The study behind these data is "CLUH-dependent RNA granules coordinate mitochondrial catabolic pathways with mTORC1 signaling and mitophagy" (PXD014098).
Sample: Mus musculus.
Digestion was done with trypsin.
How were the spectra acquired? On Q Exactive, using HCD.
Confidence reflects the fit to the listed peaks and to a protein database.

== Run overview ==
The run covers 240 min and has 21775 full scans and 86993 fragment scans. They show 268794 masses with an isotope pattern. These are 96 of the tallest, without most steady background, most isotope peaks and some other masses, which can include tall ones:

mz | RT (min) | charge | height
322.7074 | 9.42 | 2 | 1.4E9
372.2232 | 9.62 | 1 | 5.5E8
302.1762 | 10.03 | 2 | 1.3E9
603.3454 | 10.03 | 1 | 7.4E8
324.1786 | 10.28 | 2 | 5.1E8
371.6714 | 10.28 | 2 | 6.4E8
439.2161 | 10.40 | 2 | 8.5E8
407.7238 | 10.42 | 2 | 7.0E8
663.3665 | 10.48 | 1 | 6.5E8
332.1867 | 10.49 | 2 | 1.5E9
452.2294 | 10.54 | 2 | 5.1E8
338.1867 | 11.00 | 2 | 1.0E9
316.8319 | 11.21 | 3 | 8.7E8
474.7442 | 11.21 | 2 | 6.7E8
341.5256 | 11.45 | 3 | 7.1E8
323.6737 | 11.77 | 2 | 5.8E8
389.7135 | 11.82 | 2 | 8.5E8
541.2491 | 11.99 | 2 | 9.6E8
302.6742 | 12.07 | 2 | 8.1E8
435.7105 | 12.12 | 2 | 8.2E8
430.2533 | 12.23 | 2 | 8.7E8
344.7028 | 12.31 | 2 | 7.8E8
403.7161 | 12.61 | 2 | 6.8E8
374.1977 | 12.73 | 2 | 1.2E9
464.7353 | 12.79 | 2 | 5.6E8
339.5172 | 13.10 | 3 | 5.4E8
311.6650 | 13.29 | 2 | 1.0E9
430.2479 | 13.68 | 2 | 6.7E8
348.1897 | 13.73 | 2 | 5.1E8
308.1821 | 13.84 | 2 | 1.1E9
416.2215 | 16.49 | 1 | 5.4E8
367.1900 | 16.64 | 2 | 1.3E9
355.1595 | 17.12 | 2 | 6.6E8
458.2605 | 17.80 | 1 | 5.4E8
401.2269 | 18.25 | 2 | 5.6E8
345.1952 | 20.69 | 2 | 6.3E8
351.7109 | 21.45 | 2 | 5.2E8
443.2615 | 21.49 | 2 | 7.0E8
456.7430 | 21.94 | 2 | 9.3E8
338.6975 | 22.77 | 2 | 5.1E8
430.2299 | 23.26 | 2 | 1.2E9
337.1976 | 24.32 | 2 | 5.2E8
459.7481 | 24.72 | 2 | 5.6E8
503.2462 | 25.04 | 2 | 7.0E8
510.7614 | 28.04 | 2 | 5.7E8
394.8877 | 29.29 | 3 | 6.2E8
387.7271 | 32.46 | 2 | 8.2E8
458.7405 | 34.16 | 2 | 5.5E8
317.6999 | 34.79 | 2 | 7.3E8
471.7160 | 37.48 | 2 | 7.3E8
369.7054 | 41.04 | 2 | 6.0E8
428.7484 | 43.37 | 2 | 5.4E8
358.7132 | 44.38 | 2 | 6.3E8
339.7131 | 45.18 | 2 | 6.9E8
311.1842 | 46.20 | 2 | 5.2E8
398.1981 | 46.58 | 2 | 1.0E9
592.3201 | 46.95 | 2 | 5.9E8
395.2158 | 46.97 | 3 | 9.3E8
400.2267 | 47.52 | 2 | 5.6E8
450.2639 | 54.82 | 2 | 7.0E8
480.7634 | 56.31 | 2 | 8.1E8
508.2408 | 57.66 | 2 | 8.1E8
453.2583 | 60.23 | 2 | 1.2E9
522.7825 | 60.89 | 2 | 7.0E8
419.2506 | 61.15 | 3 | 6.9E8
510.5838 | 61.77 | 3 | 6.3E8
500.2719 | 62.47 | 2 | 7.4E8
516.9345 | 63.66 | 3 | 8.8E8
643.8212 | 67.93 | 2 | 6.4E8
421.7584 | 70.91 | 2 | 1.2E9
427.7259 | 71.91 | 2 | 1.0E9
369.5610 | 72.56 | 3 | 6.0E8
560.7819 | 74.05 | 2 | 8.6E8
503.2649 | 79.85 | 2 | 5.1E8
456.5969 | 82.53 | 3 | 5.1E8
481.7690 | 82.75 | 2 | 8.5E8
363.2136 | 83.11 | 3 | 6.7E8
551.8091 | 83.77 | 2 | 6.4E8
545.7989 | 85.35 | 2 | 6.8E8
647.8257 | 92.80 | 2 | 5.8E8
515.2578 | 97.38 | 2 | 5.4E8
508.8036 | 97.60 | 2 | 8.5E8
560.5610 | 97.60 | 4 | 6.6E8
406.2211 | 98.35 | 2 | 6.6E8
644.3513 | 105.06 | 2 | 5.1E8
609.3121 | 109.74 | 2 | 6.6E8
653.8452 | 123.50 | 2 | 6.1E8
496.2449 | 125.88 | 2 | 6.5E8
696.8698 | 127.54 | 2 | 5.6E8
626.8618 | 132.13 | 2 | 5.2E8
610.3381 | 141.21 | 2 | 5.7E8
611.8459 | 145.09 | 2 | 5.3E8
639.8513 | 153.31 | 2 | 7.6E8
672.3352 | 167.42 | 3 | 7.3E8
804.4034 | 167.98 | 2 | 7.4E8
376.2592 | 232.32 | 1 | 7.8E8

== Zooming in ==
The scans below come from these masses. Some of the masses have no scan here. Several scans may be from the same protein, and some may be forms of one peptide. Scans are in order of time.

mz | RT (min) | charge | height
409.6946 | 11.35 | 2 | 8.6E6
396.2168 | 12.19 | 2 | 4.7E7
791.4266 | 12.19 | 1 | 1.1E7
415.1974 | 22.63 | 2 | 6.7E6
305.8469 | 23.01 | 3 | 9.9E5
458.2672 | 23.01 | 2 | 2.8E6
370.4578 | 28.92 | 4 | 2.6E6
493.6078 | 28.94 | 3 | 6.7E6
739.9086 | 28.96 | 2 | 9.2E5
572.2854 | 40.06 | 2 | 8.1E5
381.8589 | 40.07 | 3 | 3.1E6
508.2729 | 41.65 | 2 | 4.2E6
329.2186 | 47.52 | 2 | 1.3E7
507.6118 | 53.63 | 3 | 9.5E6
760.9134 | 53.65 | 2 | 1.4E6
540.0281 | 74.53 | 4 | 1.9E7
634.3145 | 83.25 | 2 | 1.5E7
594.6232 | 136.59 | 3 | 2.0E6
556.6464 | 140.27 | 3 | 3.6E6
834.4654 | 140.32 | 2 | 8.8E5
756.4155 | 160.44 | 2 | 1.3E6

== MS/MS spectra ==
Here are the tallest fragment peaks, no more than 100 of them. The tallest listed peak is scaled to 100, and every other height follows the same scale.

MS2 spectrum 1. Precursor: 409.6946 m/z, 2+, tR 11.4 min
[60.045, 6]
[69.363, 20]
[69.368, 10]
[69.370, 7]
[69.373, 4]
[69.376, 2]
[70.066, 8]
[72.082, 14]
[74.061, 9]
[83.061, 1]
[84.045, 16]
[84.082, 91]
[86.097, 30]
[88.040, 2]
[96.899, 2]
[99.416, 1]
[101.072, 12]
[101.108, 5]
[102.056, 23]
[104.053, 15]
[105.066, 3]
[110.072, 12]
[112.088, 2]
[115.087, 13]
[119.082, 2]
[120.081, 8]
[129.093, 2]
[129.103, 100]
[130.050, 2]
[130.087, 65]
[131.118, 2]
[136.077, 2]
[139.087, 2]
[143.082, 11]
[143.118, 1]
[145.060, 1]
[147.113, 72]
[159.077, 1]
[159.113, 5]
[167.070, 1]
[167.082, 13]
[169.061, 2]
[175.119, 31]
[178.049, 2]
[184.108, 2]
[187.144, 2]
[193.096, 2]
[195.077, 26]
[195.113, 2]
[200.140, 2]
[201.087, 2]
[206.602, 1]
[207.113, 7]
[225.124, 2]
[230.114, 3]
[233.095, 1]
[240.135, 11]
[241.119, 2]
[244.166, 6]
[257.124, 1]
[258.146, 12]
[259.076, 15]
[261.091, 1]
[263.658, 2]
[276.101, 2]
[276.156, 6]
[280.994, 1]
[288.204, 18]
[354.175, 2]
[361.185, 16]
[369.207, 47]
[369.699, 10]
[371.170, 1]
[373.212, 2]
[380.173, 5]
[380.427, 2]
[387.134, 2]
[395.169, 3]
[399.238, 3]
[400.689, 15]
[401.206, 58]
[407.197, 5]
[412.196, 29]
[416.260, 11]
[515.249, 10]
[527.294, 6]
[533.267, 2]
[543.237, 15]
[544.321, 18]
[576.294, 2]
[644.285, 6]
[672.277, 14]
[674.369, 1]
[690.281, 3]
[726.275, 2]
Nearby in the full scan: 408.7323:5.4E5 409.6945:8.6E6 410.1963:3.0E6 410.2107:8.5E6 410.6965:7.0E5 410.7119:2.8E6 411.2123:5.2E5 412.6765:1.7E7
Fragment assignments: y1 at 147.113 | y2 at 276.156 | y3 at 407.197 | y6++ at 354.175 | b2 at 169.061 | b4 at 412.196 | b4++ at 206.602 | b5 at 543.237 | b6 at 672.277 | y1-H2O at 129.103 | y1-NH3 at 130.087 | y2-H2O at 258.146 | b4-NH3 at 395.169 | a1 at 84.045 | a6 at 644.285 | precursor-H2O++ at 400.689 | imm(S) at 60.045 | imm(K-NH3) at 84.082 | imm(Q) at 101.072 | imm(K) at 101.108 | imm(E) at 102.056 | imm(M) at 104.053 | imm(R-NH3) at 112.088
Proposed peptide: (pyro)-QGSRMEK (60%)

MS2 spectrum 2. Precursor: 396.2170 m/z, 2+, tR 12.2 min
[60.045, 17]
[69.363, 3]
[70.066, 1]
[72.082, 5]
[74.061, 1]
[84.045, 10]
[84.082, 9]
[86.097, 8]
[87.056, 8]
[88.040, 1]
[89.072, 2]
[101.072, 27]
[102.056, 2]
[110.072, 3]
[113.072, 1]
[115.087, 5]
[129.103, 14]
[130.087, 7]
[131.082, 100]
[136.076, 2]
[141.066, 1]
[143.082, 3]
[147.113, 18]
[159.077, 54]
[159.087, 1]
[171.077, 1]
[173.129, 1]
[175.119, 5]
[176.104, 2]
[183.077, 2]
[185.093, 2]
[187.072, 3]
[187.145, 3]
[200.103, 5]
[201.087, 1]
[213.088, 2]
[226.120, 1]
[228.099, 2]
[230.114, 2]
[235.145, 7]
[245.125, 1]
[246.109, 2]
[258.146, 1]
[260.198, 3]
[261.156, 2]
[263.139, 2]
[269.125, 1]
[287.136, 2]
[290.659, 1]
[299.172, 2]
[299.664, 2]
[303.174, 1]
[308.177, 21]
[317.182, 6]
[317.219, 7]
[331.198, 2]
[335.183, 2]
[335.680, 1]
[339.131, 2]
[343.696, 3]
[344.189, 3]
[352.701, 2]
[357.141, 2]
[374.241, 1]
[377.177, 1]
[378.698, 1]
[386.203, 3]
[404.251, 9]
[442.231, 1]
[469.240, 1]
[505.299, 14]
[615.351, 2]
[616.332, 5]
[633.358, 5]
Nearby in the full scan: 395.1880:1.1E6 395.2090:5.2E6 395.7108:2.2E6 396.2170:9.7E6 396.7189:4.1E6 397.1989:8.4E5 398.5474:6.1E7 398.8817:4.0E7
Fragment assignments: y1 at 147.113 | y2 at 260.198 | y3 at 317.219 | y4 at 404.251 | y5 at 505.299 | y6 at 633.358 | y6++ at 317.182 | y7++ at 352.701 | b2 at 159.077 | b3 at 287.136 | y1-H2O at 129.103 | y1-NH3 at 130.087 | y6-H2O at 615.351 | y6-NH3 at 616.332 | y6-H2O++ at 308.177 | y7-H2O++ at 343.696 | y7-NH3++ at 344.189 | b2-H2O at 141.066 | b3-H2O at 269.125 | a1 at 60.045 | a2 at 131.082 | internal AQ at 200.103 | internal TSG-H2O at 228.099 | internal QT at 230.114 | internal TSG at 246.109 | internal SGL at 258.146 | imm(T) at 74.061 | imm(Q-NH3) at 84.045 | imm(K-NH3) at 84.082 | imm(L/I) at 86.097 | imm(Q) at 101.072
Proposed peptide: SAQTSGLK (99%)

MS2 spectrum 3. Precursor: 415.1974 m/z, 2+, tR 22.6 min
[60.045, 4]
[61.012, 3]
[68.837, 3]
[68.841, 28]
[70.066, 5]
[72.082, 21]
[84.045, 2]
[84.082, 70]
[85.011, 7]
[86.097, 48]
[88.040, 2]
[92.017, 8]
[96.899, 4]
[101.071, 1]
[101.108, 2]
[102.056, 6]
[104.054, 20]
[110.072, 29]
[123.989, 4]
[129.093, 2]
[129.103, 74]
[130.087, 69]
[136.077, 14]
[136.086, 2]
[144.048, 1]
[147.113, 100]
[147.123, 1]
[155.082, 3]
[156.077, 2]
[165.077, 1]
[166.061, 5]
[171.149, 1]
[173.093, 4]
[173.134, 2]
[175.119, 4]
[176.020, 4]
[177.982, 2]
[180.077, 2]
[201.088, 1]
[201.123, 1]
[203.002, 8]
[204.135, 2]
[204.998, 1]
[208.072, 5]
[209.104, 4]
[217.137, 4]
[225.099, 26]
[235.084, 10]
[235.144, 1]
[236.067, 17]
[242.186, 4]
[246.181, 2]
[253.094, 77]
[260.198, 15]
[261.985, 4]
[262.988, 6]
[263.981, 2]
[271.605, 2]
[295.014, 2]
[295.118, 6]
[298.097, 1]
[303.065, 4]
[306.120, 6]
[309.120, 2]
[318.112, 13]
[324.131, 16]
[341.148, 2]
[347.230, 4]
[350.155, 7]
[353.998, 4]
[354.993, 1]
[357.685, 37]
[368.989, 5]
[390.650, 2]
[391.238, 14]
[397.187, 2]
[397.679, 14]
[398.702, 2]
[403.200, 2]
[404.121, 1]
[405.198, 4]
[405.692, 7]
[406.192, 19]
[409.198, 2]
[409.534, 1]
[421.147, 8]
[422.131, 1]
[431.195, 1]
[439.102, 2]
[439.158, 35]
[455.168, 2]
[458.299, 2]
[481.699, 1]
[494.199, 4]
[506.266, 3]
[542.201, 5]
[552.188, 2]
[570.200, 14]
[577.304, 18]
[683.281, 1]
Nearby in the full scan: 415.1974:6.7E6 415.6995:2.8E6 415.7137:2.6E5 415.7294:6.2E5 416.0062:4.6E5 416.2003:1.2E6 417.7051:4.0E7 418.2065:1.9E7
Fragment assignments: y1 at 147.113 | y2 at 260.198 | y3 at 391.238 | y4 at 506.266 | y5 at 577.304 | y6++ at 357.685 | b2 at 253.094 | b3 at 324.131 | b4 at 439.158 | b5 at 570.200 | b6 at 683.281 | y1-H2O at 129.103 | y1-NH3 at 130.087 | y2-H2O at 242.186 | b2-H2O at 235.084 | b3-H2O at 306.120 | b4-H2O at 421.147 | b5-H2O at 552.188 | a1 at 88.040 | a2 at 225.099 | a5 at 542.201 | precursor-H2O++ at 406.192 | internal HA at 209.104 | internal ADM at 318.112 | internal ADML at 431.195 | internal HADM at 455.168 | imm(K-NH3) at 84.082 | imm(L/I) at 86.097 | imm(K) at 101.108 | imm(M) at 104.054 | imm(H) at 110.072
Proposed peptide: DHADMLK (99%)

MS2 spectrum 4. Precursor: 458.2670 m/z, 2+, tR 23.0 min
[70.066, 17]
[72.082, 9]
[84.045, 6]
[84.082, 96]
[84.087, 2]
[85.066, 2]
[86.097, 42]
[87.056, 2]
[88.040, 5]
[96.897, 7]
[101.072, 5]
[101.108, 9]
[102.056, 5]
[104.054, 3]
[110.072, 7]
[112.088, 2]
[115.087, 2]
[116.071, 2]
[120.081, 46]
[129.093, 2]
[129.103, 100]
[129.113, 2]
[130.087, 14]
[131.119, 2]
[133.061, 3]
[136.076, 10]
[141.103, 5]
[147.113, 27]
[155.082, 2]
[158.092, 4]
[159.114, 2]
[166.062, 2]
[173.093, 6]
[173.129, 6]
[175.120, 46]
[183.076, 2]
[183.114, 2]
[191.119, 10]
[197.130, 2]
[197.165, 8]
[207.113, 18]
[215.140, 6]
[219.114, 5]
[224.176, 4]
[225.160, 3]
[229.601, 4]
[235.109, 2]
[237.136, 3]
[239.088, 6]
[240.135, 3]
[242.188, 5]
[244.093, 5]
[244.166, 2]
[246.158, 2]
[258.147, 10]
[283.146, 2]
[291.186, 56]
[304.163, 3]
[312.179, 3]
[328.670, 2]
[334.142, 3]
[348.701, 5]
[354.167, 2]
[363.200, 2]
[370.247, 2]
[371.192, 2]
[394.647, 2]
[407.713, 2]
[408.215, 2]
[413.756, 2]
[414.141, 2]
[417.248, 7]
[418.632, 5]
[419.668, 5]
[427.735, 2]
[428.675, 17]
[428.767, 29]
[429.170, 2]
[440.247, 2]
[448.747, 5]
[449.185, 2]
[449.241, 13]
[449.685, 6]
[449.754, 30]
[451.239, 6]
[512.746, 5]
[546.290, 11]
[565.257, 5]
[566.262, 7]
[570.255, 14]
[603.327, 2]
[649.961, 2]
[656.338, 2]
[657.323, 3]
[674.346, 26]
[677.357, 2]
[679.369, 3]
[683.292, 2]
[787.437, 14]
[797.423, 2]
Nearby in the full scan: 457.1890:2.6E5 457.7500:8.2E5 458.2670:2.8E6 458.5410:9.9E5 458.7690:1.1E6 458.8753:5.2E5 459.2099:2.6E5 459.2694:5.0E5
Fragment assignments: y1 at 175.120 | y2 at 304.163 | y3 at 417.248 | y4 at 546.290 | y5 at 674.346 | y6 at 787.437 | b2 at 242.188 | b3 at 370.247 | y1-NH3 at 158.092 | y5-H2O at 656.338 | y5-NH3 at 657.323 | y5-H2O++ at 328.670 | b2-H2O at 224.176 | b2-NH3 at 225.160 | a1 at 101.108 | precursor-NH3++ at 449.754 | internal LQE at 371.192 | imm(E-H2O) at 84.045 | imm(K-NH3) at 84.082 | imm(L/I) at 86.097 | imm(Q) at 101.072 | imm(E) at 102.056 | imm(R-NH3) at 112.088 | imm(R) at 129.113
Proposed peptide: KLQEIER (99%)

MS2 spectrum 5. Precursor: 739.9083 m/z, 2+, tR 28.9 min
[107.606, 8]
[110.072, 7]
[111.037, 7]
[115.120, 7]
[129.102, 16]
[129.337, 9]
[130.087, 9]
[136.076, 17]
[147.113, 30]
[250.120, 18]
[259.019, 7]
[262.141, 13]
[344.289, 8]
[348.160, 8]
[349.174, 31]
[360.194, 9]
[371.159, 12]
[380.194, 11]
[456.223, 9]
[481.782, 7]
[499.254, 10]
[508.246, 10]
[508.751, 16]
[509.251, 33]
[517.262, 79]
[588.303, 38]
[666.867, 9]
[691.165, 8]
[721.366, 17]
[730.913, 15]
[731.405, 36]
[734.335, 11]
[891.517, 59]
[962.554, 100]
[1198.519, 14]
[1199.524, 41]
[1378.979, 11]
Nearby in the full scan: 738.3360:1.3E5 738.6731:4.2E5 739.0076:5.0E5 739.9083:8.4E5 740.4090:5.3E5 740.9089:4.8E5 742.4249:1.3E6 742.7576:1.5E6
Fragment assignments: y1 at 147.113 | y2 at 262.141 | y3 at 349.174 | y5 at 517.262 | y6 at 588.303 | b9 at 891.517 | b10 at 962.554 | b10++ at 481.782 | b14++ at 666.867 | y1-H2O at 129.102 | y1-NH3 at 130.087 | y5-H2O at 499.254 | precursor-H2O++ at 730.913 | precursor-NH3++ at 731.405 | internal PASD at 371.159 | imm(H) at 110.072
Proposed peptide: AVHRGSALVAPASDK (90%)

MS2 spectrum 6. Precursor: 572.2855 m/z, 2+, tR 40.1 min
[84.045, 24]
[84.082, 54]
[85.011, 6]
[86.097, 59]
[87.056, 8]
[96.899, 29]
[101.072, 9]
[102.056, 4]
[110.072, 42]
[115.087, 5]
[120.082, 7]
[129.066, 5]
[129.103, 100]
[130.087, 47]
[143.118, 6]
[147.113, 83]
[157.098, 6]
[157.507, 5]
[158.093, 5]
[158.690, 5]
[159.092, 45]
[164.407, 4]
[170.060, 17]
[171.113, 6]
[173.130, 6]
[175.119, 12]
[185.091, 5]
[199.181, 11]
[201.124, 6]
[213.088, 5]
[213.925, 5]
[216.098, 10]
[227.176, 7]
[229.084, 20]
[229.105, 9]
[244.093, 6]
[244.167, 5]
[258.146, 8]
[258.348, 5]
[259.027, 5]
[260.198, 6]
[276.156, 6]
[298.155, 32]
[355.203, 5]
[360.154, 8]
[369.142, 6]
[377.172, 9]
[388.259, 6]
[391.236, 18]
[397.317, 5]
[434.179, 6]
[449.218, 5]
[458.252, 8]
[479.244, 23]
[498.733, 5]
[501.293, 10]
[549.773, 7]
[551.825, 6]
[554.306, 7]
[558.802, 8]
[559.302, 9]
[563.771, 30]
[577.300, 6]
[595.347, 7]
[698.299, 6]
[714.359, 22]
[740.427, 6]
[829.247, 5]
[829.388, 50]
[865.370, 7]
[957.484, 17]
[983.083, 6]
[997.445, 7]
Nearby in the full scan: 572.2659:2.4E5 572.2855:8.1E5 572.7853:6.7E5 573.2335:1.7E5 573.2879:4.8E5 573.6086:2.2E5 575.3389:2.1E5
Relative to scan 3, the neutral mass is about 314.18 Da heavier. Recurring here: scan 3's y1, y2, y3 and y5. Moved by the same mass: that scan's b6 to 997.445 (b8 here).
Fragment assignments: y1 at 147.113 | y2 at 260.198 | y3 at 391.236 | y5 at 577.300 | y6 at 714.359 | y7 at 829.388 | y8 at 957.484 | y8++ at 479.244 | b6++ at 377.172 | b8 at 997.445 | y1-H2O at 129.103 | y1-NH3 at 130.087 | b2-NH3 at 298.155 | b7-NH3++ at 434.179 | precursor-NH3++ at 563.771 | imm(K-NH3) at 84.082 | imm(L/I) at 86.097 | imm(H) at 110.072 | imm(W) at 159.092
Proposed peptide: WKDHADMLK (99%)

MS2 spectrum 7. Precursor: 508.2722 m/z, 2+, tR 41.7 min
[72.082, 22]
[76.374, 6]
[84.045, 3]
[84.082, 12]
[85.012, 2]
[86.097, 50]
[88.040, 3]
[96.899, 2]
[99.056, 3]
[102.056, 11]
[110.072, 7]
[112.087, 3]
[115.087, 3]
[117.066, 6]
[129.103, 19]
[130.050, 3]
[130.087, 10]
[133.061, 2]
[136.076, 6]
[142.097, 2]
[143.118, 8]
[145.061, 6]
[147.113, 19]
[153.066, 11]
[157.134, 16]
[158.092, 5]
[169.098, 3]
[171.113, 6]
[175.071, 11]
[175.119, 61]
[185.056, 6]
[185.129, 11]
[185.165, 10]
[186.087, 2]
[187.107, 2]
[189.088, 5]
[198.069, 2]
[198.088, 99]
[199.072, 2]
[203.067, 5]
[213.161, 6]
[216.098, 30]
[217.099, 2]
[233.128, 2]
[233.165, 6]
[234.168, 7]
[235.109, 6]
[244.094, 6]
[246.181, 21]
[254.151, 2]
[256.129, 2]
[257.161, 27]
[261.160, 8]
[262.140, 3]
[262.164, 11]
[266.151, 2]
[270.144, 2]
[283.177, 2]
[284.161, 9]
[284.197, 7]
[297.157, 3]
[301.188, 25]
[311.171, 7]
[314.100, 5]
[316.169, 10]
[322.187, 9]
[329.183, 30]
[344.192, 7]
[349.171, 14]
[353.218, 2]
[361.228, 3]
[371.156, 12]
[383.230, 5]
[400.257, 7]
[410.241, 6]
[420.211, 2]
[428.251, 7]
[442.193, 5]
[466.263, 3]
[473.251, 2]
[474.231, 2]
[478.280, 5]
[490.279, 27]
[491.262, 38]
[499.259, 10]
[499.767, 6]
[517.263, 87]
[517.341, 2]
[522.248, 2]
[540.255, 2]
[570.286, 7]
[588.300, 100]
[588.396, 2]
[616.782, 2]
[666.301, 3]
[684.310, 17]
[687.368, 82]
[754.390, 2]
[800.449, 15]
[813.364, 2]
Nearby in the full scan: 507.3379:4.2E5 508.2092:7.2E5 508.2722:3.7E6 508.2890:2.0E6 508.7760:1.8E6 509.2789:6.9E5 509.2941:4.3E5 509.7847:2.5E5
Compared with scan 5, the neutral mass is about 463.27 Da lighter. Shared peaks include that scan's y1, y2, y3, y5 and y6. Moved by the same mass: that scan's b9 to 428.251 (b5 here).
Fragment assignments: y1 at 147.113 | y2 at 262.140 | y3 at 349.171 | y4 at 420.211 | y5 at 517.263 | y6 at 588.300 | y7 at 687.368 | y8 at 800.449 | b2 at 145.061 | b3 at 216.098 | b4 at 329.183 | b5 at 428.251 | y1-H2O at 129.103 | y1-NH3 at 130.087 | y6-H2O at 570.286 | b3-H2O at 198.088 | b4-H2O at 311.171 | b5-H2O at 410.241 | a2 at 117.066 | a4 at 301.188 | a5 at 400.257 | precursor-NH3++ at 499.767 | internal VA-CO at 143.118 | internal AL-CO at 157.134 | internal AP at 169.098 | internal VA at 171.113 | internal SD-CO at 175.071 | internal SD-H2O at 185.056 | internal AL at 185.129 | internal LV-CO at 185.165 | internal SD at 203.067 | internal LV at 213.161 | internal PAS at 256.129 | internal ALV at 284.197 | internal PASD at 371.156 | imm(V) at 72.082 | imm(K-NH3) at 84.082 | imm(L/I) at 86.097 | imm(D) at 88.040 | b3 M+1 at 217.099
Proposed peptide: GSALVAPASDK (90%)

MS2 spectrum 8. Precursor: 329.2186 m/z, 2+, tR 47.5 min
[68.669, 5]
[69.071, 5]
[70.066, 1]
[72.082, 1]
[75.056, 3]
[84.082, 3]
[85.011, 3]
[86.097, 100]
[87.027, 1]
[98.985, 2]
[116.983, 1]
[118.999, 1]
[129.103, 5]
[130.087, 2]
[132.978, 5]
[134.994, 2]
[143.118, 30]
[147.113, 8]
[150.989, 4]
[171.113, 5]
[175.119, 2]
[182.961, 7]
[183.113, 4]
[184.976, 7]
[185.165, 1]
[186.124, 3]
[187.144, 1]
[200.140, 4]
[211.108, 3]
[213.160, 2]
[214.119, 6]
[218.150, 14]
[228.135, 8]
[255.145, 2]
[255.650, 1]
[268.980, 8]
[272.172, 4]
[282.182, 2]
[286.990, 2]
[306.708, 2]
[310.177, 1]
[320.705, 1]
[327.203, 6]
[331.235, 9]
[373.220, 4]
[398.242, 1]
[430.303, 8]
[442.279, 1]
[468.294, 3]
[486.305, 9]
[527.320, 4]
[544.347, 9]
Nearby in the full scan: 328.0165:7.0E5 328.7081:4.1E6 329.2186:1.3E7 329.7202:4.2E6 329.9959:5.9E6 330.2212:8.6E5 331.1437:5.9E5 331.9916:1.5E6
Fragment assignments: y1 at 147.113 | y2 at 218.150 | y3 at 331.235 | y4 at 430.303 | b2 at 171.113 | b3 at 228.135 | b4 at 327.203 | y1-H2O at 129.103 | y1-NH3 at 130.087 | a2 at 143.118 | a3 at 200.140 | precursor-NH3++ at 320.705 | internal VL-CO at 185.165 | internal VL at 213.160 | imm(V) at 72.082 | imm(K-NH3) at 84.082 | imm(L/I) at 86.097
Proposed peptide: VAGVLAK (70%); GVAVALK (20%)

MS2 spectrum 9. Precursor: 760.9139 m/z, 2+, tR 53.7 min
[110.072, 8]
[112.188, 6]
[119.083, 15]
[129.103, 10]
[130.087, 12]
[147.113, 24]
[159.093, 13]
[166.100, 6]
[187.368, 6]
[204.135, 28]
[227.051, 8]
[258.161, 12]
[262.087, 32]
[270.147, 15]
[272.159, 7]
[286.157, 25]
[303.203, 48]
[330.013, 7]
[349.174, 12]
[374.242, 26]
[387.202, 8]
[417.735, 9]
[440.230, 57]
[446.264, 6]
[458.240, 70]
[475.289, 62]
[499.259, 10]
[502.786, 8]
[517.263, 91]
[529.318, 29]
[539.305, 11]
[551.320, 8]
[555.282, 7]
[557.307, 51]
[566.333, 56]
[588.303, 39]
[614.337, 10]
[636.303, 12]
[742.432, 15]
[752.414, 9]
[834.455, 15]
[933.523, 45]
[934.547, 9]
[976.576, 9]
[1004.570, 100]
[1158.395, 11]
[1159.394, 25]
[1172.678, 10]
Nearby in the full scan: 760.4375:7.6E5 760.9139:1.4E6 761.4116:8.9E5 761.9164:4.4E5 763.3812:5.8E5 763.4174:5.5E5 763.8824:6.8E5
Relative to scan 5, this peptide measures about 42.01 Da heavier. Shared peaks include scan 5's y1, y3, y5 and y6. Moved by the same mass, divided by the ion's charge: that scan's b9 to 933.523, b10 to 1004.570, b10++ to 502.786.
Fragment assignments: y1 at 147.113 | y3 at 349.174 | y5 at 517.263 | y6 at 588.303 | b8 at 834.455 | b8++ at 417.735 | b9 at 933.523 | b10 at 1004.570 | b10++ at 502.786 | b11++ at 551.320 | y1-H2O at 129.103 | y1-NH3 at 130.087 | y5-H2O at 499.259 | a10 at 976.576 | internal SAL at 272.159 | imm(H) at 110.072
Proposed peptide: (ac)-AVHRGSALVAPASDK (90%)

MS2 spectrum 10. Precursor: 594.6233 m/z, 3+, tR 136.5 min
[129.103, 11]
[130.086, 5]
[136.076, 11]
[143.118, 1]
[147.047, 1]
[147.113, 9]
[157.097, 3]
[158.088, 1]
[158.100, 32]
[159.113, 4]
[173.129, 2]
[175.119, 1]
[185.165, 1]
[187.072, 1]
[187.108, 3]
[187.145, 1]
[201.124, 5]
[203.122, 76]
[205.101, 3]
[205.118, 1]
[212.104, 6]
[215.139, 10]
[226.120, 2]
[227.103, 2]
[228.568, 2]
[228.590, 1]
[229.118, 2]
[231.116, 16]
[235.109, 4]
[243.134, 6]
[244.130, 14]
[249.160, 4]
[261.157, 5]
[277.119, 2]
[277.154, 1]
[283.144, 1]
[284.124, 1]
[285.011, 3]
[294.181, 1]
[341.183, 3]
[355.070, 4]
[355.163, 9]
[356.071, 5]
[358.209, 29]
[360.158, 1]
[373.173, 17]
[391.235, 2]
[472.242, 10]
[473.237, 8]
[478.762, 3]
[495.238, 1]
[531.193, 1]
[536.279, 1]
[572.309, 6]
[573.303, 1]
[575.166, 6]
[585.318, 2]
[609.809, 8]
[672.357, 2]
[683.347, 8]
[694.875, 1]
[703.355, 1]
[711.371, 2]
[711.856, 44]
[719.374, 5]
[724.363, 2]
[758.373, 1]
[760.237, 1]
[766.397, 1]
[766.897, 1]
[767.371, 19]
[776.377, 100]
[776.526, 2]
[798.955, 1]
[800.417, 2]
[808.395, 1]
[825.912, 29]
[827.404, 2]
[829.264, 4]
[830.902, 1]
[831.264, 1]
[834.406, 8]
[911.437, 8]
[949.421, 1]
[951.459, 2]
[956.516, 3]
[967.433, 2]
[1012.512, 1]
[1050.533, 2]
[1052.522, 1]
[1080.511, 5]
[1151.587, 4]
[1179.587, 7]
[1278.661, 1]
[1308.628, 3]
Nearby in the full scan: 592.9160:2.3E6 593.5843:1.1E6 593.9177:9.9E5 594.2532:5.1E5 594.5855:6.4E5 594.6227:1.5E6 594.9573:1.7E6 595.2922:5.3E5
Fragment assignments: no assignments
Proposed peptide: no peptide assigned

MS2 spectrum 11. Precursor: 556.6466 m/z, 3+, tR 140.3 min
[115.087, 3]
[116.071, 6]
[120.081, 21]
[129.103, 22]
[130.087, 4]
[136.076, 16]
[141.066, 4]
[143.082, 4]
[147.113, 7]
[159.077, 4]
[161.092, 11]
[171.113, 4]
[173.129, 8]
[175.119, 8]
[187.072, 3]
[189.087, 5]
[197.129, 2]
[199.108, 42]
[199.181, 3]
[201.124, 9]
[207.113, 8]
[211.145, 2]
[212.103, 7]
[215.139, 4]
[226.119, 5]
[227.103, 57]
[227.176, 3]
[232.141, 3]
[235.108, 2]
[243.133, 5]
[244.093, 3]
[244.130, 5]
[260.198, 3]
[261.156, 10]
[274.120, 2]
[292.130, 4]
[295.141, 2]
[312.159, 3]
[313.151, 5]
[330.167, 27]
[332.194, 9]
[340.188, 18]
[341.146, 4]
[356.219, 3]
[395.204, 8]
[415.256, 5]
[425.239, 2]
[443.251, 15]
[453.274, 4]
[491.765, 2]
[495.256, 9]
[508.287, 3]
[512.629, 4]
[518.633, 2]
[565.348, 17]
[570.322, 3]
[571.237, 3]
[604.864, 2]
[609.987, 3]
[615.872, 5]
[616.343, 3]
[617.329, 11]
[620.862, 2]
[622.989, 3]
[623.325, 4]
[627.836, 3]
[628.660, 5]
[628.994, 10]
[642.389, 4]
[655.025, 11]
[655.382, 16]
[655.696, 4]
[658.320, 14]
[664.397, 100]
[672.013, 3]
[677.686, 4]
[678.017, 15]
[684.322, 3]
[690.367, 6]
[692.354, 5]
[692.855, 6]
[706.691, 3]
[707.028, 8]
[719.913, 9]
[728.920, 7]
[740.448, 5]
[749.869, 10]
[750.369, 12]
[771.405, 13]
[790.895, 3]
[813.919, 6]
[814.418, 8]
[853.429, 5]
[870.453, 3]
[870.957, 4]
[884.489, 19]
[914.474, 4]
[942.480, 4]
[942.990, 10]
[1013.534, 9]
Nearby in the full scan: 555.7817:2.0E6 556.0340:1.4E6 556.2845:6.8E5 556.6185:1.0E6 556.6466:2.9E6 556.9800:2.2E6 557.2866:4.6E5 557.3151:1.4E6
Fragment assignments: y1 at 175.119 | y9++ at 565.348 | y10++ at 615.872 | y11++ at 664.397 | y12++ at 728.920 | y13+++ at 518.633 | b3 at 212.103 | b4 at 341.146 | y12-H2O++ at 719.913 | a4 at 313.151 | imm(F) at 120.081
Proposed peptide: GGPEPTPLVQTFLRR (90%)

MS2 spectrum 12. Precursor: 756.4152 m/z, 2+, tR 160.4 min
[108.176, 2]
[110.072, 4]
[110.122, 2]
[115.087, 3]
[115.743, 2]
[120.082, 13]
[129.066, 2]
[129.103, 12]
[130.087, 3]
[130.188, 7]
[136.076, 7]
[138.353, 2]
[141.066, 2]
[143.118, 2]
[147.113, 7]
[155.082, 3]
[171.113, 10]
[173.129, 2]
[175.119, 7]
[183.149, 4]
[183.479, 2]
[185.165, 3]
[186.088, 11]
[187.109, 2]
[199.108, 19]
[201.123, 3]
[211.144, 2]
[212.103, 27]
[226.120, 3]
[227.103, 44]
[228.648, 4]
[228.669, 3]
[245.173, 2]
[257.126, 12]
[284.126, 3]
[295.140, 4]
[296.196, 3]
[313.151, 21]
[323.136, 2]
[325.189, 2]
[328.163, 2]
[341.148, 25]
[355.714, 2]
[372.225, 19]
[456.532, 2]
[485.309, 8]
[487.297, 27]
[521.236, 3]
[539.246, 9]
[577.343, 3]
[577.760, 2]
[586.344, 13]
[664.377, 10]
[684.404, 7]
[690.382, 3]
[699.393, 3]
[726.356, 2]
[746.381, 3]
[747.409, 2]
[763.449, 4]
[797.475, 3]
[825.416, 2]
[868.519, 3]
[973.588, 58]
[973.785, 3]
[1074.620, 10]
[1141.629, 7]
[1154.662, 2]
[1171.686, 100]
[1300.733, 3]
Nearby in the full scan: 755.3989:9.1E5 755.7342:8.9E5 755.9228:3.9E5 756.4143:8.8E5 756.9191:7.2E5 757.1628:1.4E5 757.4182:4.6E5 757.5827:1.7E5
Compared with scan 11, this peptide measures about 156.10 Da lighter. Shared peaks include scan 11's b3, b4 and y1. Moved by the same mass, divided by the ion's charge: scan 11's y9++ to 487.297 (y8++ here), y11++ to 586.344 (y10++ here).
Fragment assignments: y1 at 175.119 | y5 at 664.377 | y6 at 763.449 | y8 at 973.588 | y8++ at 487.297 | y9 at 1074.620 | y10 at 1171.686 | y10++ at 586.344 | y11 at 1300.733 | y12++ at 699.393 | b3 at 212.103 | b4 at 341.148 | b6 at 539.246 | y10-NH3 at 1154.662 | y10-H2O++ at 577.343 | y12-H2O++ at 690.382 | b4-H2O at 323.136 | b6-H2O at 521.236 | a4 at 313.151 | precursor-H2O++ at 747.409 | internal GP at 155.082 | internal PT-CO at 171.113 | internal PL-CO at 183.149 | internal PT at 199.108 | internal PL at 211.144 | internal PE at 227.103 | internal GPE at 284.126 | imm(F) at 120.082
Proposed peptide: GGPEPTPLVQTFLR (99%)

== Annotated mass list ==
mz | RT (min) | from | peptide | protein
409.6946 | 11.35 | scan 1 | (pyro)-QGSRMEK (uncertain) | Ggcx, if the peptide is right
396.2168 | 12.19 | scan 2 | SAQTSGLK | Ggcx
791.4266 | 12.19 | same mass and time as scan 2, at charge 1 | SAQTSGLK | Ggcx
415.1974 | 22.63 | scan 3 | DHADMLK | Ggcx
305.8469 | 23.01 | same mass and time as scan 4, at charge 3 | KLQEIER | Ggcx
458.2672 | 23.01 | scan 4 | KLQEIER | Ggcx
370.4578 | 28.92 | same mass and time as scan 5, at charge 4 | AVHRGSALVAPASDK | Ggcx
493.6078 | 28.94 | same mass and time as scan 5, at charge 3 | AVHRGSALVAPASDK | Ggcx
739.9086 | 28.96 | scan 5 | AVHRGSALVAPASDK | Ggcx
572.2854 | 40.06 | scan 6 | WKDHADMLK | Ggcx
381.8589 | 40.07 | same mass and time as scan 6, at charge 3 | WKDHADMLK | Ggcx
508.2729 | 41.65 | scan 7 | GSALVAPASDK | Ggcx
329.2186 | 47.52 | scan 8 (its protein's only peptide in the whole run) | VAGVLAK (uncertain) | Pbsn, if the peptide is right (rests on one peptide)
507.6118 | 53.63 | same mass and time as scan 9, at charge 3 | (ac)-AVHRGSALVAPASDK | Ggcx
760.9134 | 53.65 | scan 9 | (ac)-AVHRGSALVAPASDK | Ggcx
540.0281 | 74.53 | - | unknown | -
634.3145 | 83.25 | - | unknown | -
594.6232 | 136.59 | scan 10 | unknown | -
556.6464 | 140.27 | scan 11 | GGPEPTPLVQTFLRR | Ggcx
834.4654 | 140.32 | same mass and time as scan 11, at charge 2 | GGPEPTPLVQTFLRR | Ggcx
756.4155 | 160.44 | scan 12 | GGPEPTPLVQTFLR | Ggcx

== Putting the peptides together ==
- Scans 2, 3, 4, 5, 6, 7, 9, 11 and 12: 8 peptides of Vitamin K-dependent gamma-carboxylase (Ggcx, Q9QYC7). These scans cover residues 2-16, 22-29, 437-445, 648-662 and 665-671 of its 757 residues. Scan 1 may belong here too.